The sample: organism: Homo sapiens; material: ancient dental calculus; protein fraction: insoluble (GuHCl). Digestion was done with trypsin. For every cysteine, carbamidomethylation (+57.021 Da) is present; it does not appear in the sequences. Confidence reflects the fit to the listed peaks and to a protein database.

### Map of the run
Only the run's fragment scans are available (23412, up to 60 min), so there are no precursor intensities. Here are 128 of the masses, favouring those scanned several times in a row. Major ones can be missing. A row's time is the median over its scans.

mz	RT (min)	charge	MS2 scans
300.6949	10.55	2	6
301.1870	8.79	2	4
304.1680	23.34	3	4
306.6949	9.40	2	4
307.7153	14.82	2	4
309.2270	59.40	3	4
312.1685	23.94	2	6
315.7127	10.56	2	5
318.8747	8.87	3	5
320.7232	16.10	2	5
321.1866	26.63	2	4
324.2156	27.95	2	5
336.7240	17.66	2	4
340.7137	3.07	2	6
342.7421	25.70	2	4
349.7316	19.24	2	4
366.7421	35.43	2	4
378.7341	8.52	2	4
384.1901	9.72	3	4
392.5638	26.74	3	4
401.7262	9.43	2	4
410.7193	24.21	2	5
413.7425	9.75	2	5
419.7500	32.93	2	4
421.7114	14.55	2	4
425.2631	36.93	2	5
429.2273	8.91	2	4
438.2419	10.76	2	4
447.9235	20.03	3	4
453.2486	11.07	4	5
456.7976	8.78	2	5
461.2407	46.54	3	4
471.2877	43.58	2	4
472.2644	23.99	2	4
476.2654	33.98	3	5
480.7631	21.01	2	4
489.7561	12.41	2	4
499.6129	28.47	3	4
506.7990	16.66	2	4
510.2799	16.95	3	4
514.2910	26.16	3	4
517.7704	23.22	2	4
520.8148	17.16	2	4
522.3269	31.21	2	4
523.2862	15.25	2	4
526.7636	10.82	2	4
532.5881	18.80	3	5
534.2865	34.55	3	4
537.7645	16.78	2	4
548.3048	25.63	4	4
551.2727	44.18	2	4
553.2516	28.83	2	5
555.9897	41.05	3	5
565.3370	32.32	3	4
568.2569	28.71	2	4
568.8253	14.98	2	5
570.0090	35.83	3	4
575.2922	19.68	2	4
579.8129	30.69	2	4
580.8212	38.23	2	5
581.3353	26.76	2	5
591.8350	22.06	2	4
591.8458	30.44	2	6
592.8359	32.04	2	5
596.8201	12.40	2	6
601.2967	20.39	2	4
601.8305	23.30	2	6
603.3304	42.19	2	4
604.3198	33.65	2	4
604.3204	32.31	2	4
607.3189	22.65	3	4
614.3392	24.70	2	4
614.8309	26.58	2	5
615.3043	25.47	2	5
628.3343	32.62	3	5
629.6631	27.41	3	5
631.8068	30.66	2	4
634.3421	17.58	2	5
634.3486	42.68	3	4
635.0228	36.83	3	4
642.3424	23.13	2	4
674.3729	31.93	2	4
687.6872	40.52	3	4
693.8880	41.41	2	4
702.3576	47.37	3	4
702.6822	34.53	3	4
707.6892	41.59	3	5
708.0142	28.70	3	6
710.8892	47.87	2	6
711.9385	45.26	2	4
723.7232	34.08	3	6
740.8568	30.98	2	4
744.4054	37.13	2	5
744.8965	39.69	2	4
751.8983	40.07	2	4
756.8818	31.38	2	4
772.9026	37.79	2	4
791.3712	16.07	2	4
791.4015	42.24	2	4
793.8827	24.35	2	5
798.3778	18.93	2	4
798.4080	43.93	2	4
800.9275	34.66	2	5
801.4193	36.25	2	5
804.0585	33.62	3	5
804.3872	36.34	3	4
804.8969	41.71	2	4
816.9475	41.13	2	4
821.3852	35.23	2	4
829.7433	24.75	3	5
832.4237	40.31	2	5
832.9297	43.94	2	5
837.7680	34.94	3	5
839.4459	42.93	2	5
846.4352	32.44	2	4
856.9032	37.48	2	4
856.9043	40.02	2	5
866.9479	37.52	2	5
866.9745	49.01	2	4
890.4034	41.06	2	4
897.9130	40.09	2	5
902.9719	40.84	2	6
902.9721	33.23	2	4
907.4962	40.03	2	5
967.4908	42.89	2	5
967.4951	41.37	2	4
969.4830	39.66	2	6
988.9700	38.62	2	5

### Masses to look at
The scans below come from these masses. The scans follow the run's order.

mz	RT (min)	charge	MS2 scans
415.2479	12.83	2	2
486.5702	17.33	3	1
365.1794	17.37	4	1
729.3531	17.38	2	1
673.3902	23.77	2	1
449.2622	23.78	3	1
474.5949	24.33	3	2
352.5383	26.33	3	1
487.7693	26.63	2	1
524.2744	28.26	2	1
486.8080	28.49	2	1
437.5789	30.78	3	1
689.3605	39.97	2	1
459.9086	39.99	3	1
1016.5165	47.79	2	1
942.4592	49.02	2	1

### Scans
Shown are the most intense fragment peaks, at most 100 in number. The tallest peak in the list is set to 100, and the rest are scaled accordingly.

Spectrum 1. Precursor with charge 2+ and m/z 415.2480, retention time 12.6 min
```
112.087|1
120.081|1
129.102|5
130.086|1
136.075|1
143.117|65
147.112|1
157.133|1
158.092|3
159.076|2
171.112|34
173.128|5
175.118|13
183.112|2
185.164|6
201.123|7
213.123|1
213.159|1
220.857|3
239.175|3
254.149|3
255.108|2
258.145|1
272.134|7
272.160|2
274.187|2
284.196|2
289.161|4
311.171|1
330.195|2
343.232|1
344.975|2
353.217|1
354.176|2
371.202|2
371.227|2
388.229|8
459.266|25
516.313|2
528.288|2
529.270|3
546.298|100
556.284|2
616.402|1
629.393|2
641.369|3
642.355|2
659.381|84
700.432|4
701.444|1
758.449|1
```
Peak assignments: 175.12 is y1; 289.16 is y2; 388.23 is y3; 459.27 is y4; 546.30 is y5; 659.38 is y6; 330.20 is y6++; 758.45 is y7; 171.11 is b2; 284.20 is b3; 371.23 is b4; 158.09 is y1-NH3; 272.13 is y2-NH3; 371.20 is y3-NH3; 528.29 is y5-H2O; 529.27 is y5-NH3; 641.37 is y6-H2O; 642.36 is y6-NH3; 353.22 is b4-H2O; 143.12 is a2; 343.23 is a4; 159.08 is SA internal; 173.13 is IS-CO internal; 183.11 is IS-H2O internal; 185.16 is VI-CO internal; 201.12 is IS internal; 213.16 is VI internal; 254.15 is ISA-H2O internal; 258.15 is SAV internal; 272.16 is ISA internal; 112.09 is R-NH3 immonium
First choice: AVISAVNR (99%)

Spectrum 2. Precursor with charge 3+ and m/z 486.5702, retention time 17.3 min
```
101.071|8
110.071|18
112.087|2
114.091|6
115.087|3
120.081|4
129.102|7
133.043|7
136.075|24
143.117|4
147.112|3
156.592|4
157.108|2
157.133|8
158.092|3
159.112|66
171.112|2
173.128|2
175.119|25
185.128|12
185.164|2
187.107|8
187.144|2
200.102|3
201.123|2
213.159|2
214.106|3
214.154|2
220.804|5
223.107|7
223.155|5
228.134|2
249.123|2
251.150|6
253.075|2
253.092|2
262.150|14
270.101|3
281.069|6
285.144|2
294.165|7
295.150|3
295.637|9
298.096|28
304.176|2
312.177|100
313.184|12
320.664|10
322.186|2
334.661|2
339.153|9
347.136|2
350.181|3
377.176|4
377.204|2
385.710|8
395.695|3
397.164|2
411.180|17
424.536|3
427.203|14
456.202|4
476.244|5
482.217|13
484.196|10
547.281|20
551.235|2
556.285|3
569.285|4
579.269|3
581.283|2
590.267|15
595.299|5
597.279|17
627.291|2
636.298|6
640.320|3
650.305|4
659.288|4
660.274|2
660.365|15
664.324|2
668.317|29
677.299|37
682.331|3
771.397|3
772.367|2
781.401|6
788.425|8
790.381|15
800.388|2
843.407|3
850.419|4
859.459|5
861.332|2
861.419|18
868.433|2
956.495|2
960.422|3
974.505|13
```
Peak assignments: 175.12 is y1; 312.18 is y2; 156.59 is y2++; 427.20 is y3; 214.11 is y3++; 590.27 is y4; 295.64 is y4++; 677.30 is y5; 339.15 is y5++; 790.38 is y6; 395.70 is y6++; 861.42 is y7; 974.51 is y8; 556.29 is y9++; 636.30 is y10++; 424.54 is y10+++; 187.11 is b2; 347.14 is b3; 484.20 is b4; 597.28 is b5; 668.32 is b6; 334.66 is b6++; 781.40 is b7; 868.43 is b8; 157.11 is y1-H2O; 158.09 is y1-NH3; 294.17 is y2-H2O; 295.15 is y2-NH3; 659.29 is y5-H2O; 660.27 is y5-NH3; 772.37 is y6-H2O; 843.41 is y7-H2O; 956.50 is y8-H2O; 547.28 is y9-H2O++; 627.29 is y10-H2O++; 579.27 is b5-H2O; 650.31 is b6-H2O; 850.42 is b8-H2O; 159.11 is a2; 456.20 is a4; 569.29 is a5; 640.32 is a6; 157.13 is LA-CO internal; 173.13 is LS-CO internal; 185.13 is LA internal; 201.12 is LS internal; 223.16 is HL-CO internal; 251.15 is HL internal; 253.09 is DH internal; 270.10 is CH-CO internal; 298.10 is CH internal; 322.19 is HLA internal; 397.16 is VCH internal; 411.18 is CHL internal; 482.22 is CHLA internal; 110.07 is H immonium; 112.09 is R-NH3 immonium; 133.04 is C(cam) immonium; 136.08 is Y immonium
First choice: SVCHLALSYDHR (99%)

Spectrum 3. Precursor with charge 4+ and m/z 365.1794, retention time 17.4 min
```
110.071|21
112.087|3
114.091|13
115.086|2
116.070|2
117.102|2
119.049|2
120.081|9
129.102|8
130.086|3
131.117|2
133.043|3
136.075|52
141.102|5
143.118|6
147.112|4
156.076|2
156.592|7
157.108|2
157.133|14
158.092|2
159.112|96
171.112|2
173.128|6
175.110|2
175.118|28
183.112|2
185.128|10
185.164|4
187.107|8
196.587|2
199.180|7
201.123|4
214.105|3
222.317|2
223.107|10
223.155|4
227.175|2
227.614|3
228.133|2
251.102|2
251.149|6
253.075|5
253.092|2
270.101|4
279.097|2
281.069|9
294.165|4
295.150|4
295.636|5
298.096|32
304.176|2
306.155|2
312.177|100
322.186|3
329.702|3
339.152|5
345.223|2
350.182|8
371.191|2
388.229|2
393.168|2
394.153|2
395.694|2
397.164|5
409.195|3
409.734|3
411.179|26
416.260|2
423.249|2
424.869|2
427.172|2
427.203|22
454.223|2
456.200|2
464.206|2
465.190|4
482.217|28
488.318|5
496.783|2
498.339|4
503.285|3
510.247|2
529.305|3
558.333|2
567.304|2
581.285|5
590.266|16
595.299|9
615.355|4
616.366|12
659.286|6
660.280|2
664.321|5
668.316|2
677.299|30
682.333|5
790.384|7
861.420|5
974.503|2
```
The same neutral mass as scan 2, at another charge and at about the same time. The peaks in common include scan 2's y4, y4++, y5, y5++, y6, y6++, y7 and y8.
Peak assignments: 175.12 is y1; 312.18 is y2; 156.59 is y2++; 427.20 is y3; 214.11 is y3++; 590.27 is y4; 295.64 is y4++; 677.30 is y5; 339.15 is y5++; 790.38 is y6; 395.69 is y6++; 861.42 is y7; 974.50 is y8; 371.19 is y9+++; 187.11 is b2; 668.32 is b6; 157.11 is y1-H2O; 158.09 is y1-NH3; 294.17 is y2-H2O; 295.15 is y2-NH3; 409.20 is y3-H2O; 659.29 is y5-H2O; 159.11 is a2; 157.13 is LA-CO internal; 173.13 is LS-CO internal; 183.11 is LS-H2O internal; 185.13 is LA internal; 201.12 is LS internal; 223.11 is SY-CO internal; 223.16 is HL-CO internal; 251.10 is SY internal; 251.15 is HL internal; 253.09 is DH internal; 270.10 is CH-CO internal; 279.10 is YD internal; 298.10 is CH internal; 322.19 is HLA internal; 397.16 is VCH internal; 411.18 is CHL internal; 482.22 is CHLA internal; 510.25 is VCHL internal; 110.07 is H immonium; 112.09 is R-NH3 immonium; 133.04 is C(cam) immonium; 136.08 is Y immonium
First choice: SVCHLALSYDHR (99%)

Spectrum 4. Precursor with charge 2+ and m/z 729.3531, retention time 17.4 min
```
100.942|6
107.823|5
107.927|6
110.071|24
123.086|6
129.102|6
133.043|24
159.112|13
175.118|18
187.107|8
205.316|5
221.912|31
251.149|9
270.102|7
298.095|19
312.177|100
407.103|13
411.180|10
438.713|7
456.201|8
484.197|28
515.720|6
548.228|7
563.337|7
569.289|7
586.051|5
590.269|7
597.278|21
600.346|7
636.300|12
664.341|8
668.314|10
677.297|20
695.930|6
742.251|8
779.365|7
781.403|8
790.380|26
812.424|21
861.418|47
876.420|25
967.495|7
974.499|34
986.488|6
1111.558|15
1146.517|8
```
Same neutral mass as scan 2, in a different charge state and at about the same time. The peaks in common include scan 2's y1, y2, y4, y5, y6, y7, y8 and y10++.
Peak assignments: 175.12 is y1; 312.18 is y2; 590.27 is y4; 677.30 is y5; 790.38 is y6; 861.42 is y7; 974.50 is y8; 1111.56 is y9; 636.30 is y10++; 187.11 is b2; 484.20 is b4; 597.28 is b5; 668.31 is b6; 781.40 is b7; 1146.52 is b10; 159.11 is a2; 456.20 is a4; 569.29 is a5; 251.15 is HL internal; 270.10 is CH-CO internal; 298.10 is CH internal; 411.18 is CHL internal; 110.07 is H immonium; 133.04 is C(cam) immonium
First choice: SVCHLALSYDHR (99%)

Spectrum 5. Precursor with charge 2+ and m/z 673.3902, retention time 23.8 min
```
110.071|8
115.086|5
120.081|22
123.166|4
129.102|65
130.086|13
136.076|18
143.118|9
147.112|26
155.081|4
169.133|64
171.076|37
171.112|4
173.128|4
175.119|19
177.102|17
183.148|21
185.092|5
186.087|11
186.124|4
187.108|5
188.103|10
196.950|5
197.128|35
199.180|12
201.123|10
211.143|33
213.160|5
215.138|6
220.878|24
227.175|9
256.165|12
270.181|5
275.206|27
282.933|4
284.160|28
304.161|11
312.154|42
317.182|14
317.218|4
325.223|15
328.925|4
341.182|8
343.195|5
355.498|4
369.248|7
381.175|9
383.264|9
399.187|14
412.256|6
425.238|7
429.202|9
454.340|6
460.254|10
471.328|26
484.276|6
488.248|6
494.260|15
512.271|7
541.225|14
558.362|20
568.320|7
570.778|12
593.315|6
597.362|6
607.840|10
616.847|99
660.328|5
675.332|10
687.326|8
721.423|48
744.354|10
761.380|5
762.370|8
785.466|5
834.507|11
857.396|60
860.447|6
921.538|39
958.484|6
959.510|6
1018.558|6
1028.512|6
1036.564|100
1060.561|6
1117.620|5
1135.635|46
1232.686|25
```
Peak assignments: 147.11 is y1; 275.21 is y2; 471.33 is y4; 558.36 is y5; 721.42 is y6; 834.51 is y7; 921.54 is y8; 1036.56 is y9; 1135.64 is y10; 568.32 is y10++; 1232.69 is y11; 616.85 is y11++; 211.14 is b2; 425.24 is b4; 512.27 is b5; 129.10 is y1-H2O; 130.09 is y1-NH3; 1018.56 is y9-H2O; 1117.62 is y10-H2O; 607.84 is y11-H2O++; 494.26 is b5-H2O; 183.15 is a2; 484.28 is a5; 169.13 is PV-CO internal; 173.13 is SI-CO internal; 185.09 is SP internal; 197.13 is PV internal; 201.12 is SI internal; 284.16 is SPV internal; 312.15 is PVD internal; 325.22 is PVK internal; 399.19 is PVDS internal; 412.26 is SPVK internal; 675.33 is PVDSIY internal; 136.08 is Y immonium
First choice: IPVDSIYSPVKK (99%)

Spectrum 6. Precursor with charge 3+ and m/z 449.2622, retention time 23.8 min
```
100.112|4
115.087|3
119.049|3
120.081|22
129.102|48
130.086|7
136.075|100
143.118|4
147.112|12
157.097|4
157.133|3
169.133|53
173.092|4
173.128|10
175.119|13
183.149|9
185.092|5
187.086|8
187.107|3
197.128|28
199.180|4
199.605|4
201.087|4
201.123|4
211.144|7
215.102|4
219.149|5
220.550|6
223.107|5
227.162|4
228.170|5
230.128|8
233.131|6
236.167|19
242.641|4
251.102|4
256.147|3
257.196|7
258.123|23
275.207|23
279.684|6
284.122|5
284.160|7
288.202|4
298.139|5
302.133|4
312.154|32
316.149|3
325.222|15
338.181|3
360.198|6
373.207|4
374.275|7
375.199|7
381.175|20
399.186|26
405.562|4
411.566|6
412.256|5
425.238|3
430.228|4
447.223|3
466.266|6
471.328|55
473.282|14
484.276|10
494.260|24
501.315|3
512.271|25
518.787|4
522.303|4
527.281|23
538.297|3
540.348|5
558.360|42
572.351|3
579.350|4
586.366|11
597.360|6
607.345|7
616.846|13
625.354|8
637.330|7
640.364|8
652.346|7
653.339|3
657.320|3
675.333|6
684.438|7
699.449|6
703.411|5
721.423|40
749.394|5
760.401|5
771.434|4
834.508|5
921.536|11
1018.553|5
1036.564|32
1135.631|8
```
Same neutral mass as scan 5, in a different charge state and at about the same time. The peaks in common include scan 5's y4, y5, y6, y7, y8, y9, y10 and y11++.
Peak assignments: 147.11 is y1; 275.21 is y2; 374.28 is y3; 471.33 is y4; 236.17 is y4++; 558.36 is y5; 279.68 is y5++; 721.42 is y6; 834.51 is y7; 921.54 is y8; 1036.56 is y9; 518.79 is y9++; 1135.63 is y10; 616.85 is y11++; 411.57 is y11+++; 211.14 is b2; 425.24 is b4; 512.27 is b5; 625.35 is b6; 129.10 is y1-H2O; 130.09 is y1-NH3; 257.20 is y2-H2O; 540.35 is y5-H2O; 703.41 is y6-H2O; 1018.55 is y9-H2O; 494.26 is b5-H2O; 607.35 is b6-H2O; 183.15 is a2; 484.28 is a5; 597.36 is a6; 157.10 is SP-CO internal; 169.13 is PV-CO internal; 173.13 is SI-CO internal; 185.09 is SP internal; 187.11 is VD-CO internal; 197.13 is PV internal; 201.12 is SI internal; 215.10 is VD internal; 223.11 is YS-CO internal; 228.17 is VK internal; 251.10 is YS internal; 284.12 is VDS-H2O internal; 284.16 is SPV internal; 298.14 is DSI-H2O internal; 302.13 is VDS internal; 312.15 is PVD internal; 316.15 is DSI internal; 325.22 is PVK internal; 399.19 is PVDS internal; 412.26 is SPVK internal; 447.22 is YSPV internal; 675.33 is PVDSIY internal; 136.08 is Y immonium
First choice: IPVDSIYSPVKK (99%)

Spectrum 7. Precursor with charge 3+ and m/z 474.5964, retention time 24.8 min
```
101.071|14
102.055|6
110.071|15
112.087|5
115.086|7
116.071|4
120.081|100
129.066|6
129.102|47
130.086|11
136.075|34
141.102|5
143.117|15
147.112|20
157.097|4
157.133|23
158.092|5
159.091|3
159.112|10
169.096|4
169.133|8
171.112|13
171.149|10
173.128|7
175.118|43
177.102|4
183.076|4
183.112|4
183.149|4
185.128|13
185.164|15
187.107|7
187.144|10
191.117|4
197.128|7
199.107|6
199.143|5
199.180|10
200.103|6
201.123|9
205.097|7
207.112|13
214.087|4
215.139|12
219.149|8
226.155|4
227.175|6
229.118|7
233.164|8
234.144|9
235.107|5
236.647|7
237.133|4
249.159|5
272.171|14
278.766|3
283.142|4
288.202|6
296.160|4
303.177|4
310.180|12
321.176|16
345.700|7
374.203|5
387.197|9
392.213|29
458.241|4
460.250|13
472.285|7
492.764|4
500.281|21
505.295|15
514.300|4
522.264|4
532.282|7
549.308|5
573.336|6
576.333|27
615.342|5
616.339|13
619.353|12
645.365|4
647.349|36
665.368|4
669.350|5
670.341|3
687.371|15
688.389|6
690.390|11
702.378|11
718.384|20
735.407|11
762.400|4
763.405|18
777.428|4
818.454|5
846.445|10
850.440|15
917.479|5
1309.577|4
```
Peak assignments: 147.11 is y1; 234.14 is y2; 321.18 is y3; 392.21 is y4; 505.30 is y5; 576.33 is y6; 387.20 is b3; 500.28 is b4; 647.35 is b5; 718.38 is b6; 846.45 is b7; 917.48 is b8; 129.10 is y1-H2O; 130.09 is y1-NH3; 374.20 is y4-H2O; 687.37 is y7-NH3; 472.29 is a4; 619.35 is a5; 690.39 is a6; 818.45 is a7; 460.25 is LFAQ internal; 101.07 is Q immonium; 102.06 is E immonium; 112.09 is R-NH3 immonium; 120.08 is F immonium
First choice: TRELFAQAIASSK (99%)

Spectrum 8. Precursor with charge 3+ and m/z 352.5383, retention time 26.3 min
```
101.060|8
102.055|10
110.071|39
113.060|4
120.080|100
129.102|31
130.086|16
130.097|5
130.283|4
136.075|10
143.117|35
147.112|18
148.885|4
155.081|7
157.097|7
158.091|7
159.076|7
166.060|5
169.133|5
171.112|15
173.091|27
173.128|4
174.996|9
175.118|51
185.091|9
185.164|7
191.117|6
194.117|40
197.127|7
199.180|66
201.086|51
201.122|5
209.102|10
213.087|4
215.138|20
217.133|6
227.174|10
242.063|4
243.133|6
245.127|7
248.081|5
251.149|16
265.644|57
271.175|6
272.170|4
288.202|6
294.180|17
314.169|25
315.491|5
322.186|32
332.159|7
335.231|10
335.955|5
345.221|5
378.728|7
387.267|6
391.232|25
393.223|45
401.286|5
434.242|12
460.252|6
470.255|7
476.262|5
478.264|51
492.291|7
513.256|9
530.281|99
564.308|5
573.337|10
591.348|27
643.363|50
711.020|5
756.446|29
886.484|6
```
Peak assignments: 175.12 is y1; 322.19 is y2; 393.22 is y3; 530.28 is y4; 265.64 is y4++; 643.36 is y5; 756.45 is y6; 378.73 is y6++; 171.11 is b2; 158.09 is y1-NH3; 513.26 is y4-NH3; 434.24 is y7-H2O++; 470.26 is y8-NH3++; 143.12 is a2; 173.09 is AE-CO internal; 199.18 is LI-CO internal; 201.09 is AE internal; 209.10 is HA internal; 215.14 is EL-CO internal; 227.17 is LI internal; 243.13 is EL internal; 251.15 is IH internal; 314.17 is AEL internal; 102.06 is E immonium; 110.07 is H immonium; 120.08 is F immonium
First choice: VAELIHAFR (99%)

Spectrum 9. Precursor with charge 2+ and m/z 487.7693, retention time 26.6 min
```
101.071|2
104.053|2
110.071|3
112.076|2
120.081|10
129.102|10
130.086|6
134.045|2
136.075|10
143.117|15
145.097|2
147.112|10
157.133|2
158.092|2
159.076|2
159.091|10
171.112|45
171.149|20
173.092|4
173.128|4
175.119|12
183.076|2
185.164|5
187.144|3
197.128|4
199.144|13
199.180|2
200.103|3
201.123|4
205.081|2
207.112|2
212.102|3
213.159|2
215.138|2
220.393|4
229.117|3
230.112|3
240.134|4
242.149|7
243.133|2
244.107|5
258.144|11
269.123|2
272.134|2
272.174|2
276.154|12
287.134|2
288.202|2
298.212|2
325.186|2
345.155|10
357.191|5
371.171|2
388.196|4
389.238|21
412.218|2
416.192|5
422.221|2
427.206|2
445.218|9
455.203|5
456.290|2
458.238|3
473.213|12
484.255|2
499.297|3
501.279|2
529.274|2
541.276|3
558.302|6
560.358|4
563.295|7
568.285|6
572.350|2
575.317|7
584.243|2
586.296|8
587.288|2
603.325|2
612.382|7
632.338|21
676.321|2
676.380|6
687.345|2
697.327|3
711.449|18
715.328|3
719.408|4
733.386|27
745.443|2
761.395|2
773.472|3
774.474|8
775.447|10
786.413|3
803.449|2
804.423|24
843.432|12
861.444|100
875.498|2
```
Peak assignments: 147.11 is y1; 276.15 is y2; 389.24 is y3; 575.32 is y4; 632.34 is y5; 733.39 is y6; 804.42 is y7; 861.44 is y8; 171.11 is b2; 242.15 is b3; 586.30 is b6; 129.10 is y1-H2O; 130.09 is y1-NH3; 258.14 is y2-H2O; 786.41 is y7-H2O; 843.43 is y8-H2O; 422.22 is y8-H2O++; 325.19 is b4-H2O; 568.29 is b6-H2O; 143.12 is a2; 558.30 is a6; 145.10 is AT-CO internal; 159.08 is TG internal; 173.09 is AT internal; 212.10 is GAT-H2O internal; 215.14 is IE-CO internal; 230.11 is GAT internal; 243.13 is IE internal; 244.11 is GW internal; 287.13 is GATG internal; 345.16 is TGW internal; 357.19 is GWI internal; 416.19 is ATGW internal; 458.24 is TGWI internal; 159.09 is W immonium
First choice: IGATGWIEK (99%)

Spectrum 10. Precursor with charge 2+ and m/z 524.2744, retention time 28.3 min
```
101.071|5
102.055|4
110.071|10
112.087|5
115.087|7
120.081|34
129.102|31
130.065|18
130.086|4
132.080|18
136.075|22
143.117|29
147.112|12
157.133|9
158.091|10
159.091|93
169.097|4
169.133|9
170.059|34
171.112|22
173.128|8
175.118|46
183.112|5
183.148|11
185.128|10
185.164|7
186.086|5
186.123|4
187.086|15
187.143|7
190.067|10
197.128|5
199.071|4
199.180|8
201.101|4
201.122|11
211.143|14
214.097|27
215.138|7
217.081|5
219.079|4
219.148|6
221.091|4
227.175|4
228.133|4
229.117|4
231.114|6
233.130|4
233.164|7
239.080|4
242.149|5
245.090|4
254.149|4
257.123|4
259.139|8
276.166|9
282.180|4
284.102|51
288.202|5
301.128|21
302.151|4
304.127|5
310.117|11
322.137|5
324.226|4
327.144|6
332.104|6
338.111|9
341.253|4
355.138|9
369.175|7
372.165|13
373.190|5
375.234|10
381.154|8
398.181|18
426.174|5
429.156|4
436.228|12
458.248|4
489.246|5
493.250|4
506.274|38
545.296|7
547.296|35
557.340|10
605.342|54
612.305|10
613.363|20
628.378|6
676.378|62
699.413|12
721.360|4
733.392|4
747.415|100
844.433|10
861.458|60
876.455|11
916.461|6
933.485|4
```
Peak assignments: 175.12 is y1; 276.17 is y2; 375.23 is y3; 506.27 is y4; 605.34 is y5; 676.38 is y6; 747.42 is y7; 861.46 is y8; 301.13 is b2; 372.17 is b3; 158.09 is y1-NH3; 259.14 is y2-NH3; 489.25 is y4-NH3; 844.43 is y8-NH3; 284.10 is b2-NH3; 355.14 is b3-NH3; 426.17 is b4-NH3; 143.12 is AV-CO internal; 171.11 is AV internal; 173.13 is VT-CO internal; 183.11 is VT-H2O internal; 186.09 is NA internal; 201.12 is VT internal; 231.11 is VM internal; 242.15 is AAV internal; 257.12 is NAA internal; 302.15 is AVM internal; 373.19 is AAVM internal; 112.09 is R-NH3 immonium; 159.09 is W immonium
First choice: WNAAVMVTR (99%)

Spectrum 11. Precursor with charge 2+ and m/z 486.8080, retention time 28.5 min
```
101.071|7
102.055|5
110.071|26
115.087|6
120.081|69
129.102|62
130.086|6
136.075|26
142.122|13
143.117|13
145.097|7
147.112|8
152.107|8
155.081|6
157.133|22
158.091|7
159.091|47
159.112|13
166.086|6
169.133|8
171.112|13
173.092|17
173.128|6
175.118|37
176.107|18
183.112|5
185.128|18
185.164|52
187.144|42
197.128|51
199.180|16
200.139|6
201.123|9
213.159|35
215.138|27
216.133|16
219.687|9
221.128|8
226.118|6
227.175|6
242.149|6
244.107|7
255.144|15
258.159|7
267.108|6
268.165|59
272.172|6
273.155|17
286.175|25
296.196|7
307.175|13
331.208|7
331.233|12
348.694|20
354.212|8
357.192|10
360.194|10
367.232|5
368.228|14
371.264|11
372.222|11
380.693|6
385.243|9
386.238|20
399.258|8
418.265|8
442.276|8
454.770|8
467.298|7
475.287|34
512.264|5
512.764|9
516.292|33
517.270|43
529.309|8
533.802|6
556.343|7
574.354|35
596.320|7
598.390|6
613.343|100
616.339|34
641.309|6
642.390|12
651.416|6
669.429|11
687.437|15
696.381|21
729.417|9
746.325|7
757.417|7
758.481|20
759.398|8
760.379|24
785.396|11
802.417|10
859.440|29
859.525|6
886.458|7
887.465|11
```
Peak assignments: 331.23 is y3; 418.27 is y4; 475.29 is y5; 574.35 is y6; 687.44 is y7; 758.48 is y8; 859.53 is y9; 215.14 is b2; 286.18 is b3; 399.26 is b4; 185.13 is y2-H2O; 556.34 is y6-H2O; 669.43 is y7-H2O; 197.13 is b2-H2O; 268.17 is b3-H2O; 187.14 is a2; 371.26 is a4; 255.14 is GSK-H2O internal; 273.16 is GSK internal; 372.22 is VGSK internal; 385.24 is TALV internal; 386.24 is GSKL internal
First choice: LTALVGSKLA (99%)

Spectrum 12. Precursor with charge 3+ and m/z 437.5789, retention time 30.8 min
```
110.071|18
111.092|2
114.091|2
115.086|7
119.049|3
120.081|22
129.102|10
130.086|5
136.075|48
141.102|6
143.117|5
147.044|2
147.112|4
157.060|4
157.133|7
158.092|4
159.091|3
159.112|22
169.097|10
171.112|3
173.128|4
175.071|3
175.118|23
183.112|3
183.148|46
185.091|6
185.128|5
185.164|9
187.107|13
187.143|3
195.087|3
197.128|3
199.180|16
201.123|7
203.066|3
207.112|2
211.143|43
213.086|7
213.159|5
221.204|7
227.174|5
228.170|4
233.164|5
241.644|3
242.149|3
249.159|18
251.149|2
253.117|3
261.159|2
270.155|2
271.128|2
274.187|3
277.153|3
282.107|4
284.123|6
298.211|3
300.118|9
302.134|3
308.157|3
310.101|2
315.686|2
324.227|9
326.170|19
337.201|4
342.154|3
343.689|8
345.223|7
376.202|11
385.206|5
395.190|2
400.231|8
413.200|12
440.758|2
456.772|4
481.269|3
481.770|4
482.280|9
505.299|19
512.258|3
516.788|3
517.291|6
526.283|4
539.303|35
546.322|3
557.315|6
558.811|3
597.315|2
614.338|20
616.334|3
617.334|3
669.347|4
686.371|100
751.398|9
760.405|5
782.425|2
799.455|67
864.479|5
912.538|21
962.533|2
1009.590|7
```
Peak assignments: 175.12 is y1; 274.19 is y2; 345.22 is y3; 482.28 is y4; 241.64 is y4++; 539.30 is y5; 270.16 is y5++; 686.37 is y6; 343.69 is y6++; 799.46 is y7; 400.23 is y7++; 912.54 is y8; 456.77 is y8++; 1009.59 is y9; 505.30 is y9++; 337.20 is y9+++; 187.11 is b2; 302.13 is b3; 158.09 is y1-NH3; 669.35 is y6-NH3; 782.43 is y7-NH3; 169.10 is b2-H2O; 284.12 is b3-H2O; 159.11 is a2; 143.12 is AV-CO internal; 171.11 is AV internal; 175.07 is SD-CO internal; 183.15 is PL-CO internal; 185.09 is DP-CO internal; 195.09 is GH internal; 199.18 is LI-CO internal; 203.07 is SD internal; 211.14 is PL internal; 213.09 is DP internal; 227.17 is LI internal; 233.16 is IF-CO internal; 261.16 is IF internal; 282.11 is SDP-H2O internal; 300.12 is SDP internal; 324.23 is PLI internal; 326.17 is DPL internal; 342.15 is FGH internal; 413.20 is SDPL internal; 110.07 is H immonium; 120.08 is F immonium
First choice: VSDPLIFGHAVR (70%) or VSDPIIFGHAVR (30%)
Mass alone cannot separate the I and L versions.

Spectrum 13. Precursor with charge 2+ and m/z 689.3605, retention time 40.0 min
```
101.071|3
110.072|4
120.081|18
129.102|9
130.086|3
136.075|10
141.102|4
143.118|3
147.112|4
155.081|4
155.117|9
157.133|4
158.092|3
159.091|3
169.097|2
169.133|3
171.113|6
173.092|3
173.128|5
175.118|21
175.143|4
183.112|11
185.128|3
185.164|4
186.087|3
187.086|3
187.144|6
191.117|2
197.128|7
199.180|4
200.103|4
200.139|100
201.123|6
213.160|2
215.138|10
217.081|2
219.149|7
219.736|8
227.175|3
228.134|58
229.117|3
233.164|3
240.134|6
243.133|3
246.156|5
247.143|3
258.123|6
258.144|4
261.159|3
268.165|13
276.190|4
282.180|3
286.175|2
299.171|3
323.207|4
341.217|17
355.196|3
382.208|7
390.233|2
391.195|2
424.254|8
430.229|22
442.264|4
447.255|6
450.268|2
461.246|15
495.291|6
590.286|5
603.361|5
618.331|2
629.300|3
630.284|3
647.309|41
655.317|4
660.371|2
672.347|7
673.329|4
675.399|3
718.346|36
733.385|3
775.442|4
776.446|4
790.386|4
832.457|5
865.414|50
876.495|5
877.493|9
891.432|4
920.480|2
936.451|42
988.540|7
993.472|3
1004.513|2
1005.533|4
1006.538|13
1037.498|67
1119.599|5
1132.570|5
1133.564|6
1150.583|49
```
Peak assignments: 175.12 is y1; 246.16 is y2; 461.25 is y4; 590.29 is y5; 647.31 is y6; 718.35 is y7; 865.41 is y8; 936.45 is y9; 1037.50 is y10; 1150.58 is y11; 228.13 is b2; 341.22 is b3; 442.26 is b4; 660.37 is b6; 1132.57 is b11; 158.09 is y1-NH3; 629.30 is y6-H2O; 630.28 is y6-NH3; 1133.56 is y11-NH3; 323.21 is b3-H2O; 424.25 is b4-H2O; 495.29 is b5-H2O; 200.14 is a2; 155.08 is TA-H2O internal; 173.09 is TA internal; 187.14 is LT-CO internal; 197.13 is LT-H2O internal; 199.18 is IL-CO internal; 200.10 is QA internal; 215.14 is LT internal; 217.08 is ES internal; 227.18 is IL internal; 268.17 is LTA-H2O internal; 286.18 is LTA internal; 391.20 is TAFA internal; 101.07 is Q immonium; 120.08 is F immonium
First choice: NILTAFAGESQAR (99%)

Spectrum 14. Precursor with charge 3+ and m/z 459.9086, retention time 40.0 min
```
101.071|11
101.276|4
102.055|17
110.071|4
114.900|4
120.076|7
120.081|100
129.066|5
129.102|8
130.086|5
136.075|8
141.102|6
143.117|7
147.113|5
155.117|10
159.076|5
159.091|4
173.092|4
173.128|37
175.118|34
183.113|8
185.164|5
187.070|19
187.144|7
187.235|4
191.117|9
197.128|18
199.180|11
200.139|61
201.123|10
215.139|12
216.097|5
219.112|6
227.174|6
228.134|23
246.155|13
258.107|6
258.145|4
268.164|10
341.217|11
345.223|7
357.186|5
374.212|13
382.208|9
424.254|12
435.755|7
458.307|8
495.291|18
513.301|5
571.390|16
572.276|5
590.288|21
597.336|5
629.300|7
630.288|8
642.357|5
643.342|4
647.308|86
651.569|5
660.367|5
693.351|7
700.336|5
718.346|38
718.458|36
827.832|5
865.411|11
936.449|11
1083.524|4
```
Same neutral mass as scan 13, at another charge and at about the same time. Shared peaks include that scan's b6, y1, y2, y5, y6, y7, y8 and y9.
Peak assignments: 175.12 is y1; 246.16 is y2; 374.21 is y3; 590.29 is y5; 647.31 is y6; 718.35 is y7; 865.41 is y8; 936.45 is y9; 228.13 is b2; 341.22 is b3; 513.30 is b5; 660.37 is b6; 357.19 is y3-NH3; 572.28 is y5-H2O; 629.30 is y6-H2O; 700.34 is y7-H2O; 424.25 is b4-H2O; 495.29 is b5-H2O; 642.36 is b6-H2O; 643.34 is b6-NH3; 200.14 is a2; 129.07 is AG internal; 159.08 is GE-CO internal; 173.09 is TA internal; 187.07 is GE internal; 187.14 is LT-CO internal; 191.12 is AF-CO internal; 197.13 is LT-H2O internal; 199.18 is IL-CO internal; 215.14 is LT internal; 216.10 is SQ internal; 219.11 is AF internal; 227.17 is IL internal; 258.11 is AGE internal; 101.07 is Q immonium; 102.06 is E immonium; 120.08 is F immonium
First choice: NILTAFAGESQAR (99%)

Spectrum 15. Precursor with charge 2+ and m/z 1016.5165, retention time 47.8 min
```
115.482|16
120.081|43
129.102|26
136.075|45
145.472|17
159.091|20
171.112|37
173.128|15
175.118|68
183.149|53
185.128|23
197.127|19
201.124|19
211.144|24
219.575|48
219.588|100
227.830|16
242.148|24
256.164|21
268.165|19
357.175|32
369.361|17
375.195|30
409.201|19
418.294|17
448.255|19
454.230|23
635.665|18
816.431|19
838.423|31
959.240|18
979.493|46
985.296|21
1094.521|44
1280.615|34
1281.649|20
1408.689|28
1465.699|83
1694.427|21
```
Peak assignments: 175.12 is y1; 816.43 is y7; 979.49 is y8; 1094.52 is y9; 1280.62 is y11; 1408.69 is y13; 1465.70 is y14; 838.42 is y16++; 171.11 is b2; 242.15 is b3; 357.18 is b4; 454.23 is b5; 183.15 is PL-CO internal; 185.13 is AI internal; 211.14 is PL internal; 256.16 is AIA internal; 268.17 is PLG internal; 136.08 is Y immonium; 159.09 is W immonium
First choice: IGADPLGGASVDYWGAIAE[+14.0157]R (35%)

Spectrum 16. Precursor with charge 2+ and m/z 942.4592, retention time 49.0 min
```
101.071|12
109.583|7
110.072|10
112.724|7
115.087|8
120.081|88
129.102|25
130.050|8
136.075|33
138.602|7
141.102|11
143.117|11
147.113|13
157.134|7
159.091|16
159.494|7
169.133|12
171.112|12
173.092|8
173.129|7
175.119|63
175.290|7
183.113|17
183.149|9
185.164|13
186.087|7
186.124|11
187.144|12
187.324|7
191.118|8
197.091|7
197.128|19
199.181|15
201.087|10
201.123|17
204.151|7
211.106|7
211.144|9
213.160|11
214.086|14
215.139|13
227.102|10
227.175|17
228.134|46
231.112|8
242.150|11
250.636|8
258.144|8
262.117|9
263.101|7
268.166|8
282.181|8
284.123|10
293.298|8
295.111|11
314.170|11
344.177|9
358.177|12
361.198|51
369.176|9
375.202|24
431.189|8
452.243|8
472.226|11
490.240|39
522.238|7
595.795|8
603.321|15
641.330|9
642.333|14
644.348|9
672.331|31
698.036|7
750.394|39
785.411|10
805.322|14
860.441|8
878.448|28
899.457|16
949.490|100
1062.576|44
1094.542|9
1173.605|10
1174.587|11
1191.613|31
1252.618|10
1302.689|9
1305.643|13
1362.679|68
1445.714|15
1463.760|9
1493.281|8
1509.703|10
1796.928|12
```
Peak assignments: 175.12 is y1; 361.20 is y2; 490.24 is y3; 603.32 is y4; 750.39 is y5; 878.45 is y6; 949.49 is y7; 1062.58 is y8; 1191.61 is y9; 1305.64 is y10; 1362.68 is y11; 1509.70 is y12; 228.13 is b2; 375.20 is b3; 522.24 is b4; 472.23 is y3-H2O; 860.44 is y6-H2O; 1173.61 is y9-H2O; 1174.59 is y9-NH3; 1445.71 is y12-CH4SO; 211.11 is b2-NH3; 358.18 is b3-NH3; 805.32 is b7-NH3; 262.12 is NF internal; 295.11 is FM[+15.9949] internal; 314.17 is EIA internal; 101.07 is Q immonium; 120.08 is F immonium; 159.09 is W immonium
First choice: LNFM[+15.9949]GNEIAQFIEWR (99%)

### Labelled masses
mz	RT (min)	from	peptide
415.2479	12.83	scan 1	AVISAVNR
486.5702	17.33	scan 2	SVCHLALSYDHR
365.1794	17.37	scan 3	SVCHLALSYDHR
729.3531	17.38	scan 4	SVCHLALSYDHR
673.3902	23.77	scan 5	IPVDSIYSPVKK
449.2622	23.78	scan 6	IPVDSIYSPVKK
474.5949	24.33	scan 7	TRELFAQAIASSK
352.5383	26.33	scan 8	VAELIHAFR
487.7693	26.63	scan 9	IGATGWIEK
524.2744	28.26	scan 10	WNAAVMVTR
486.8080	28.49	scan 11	LTALVGSKLA
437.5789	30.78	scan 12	VSDPLIFGHAVR (I or L uncertain)
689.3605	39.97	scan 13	NILTAFAGESQAR
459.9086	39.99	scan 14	NILTAFAGESQAR
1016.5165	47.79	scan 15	IGADPLGGASVDYWGAIAE[+14.0157]R (only a guess)
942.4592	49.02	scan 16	LNFM[+15.9949]GNEIAQFIEWR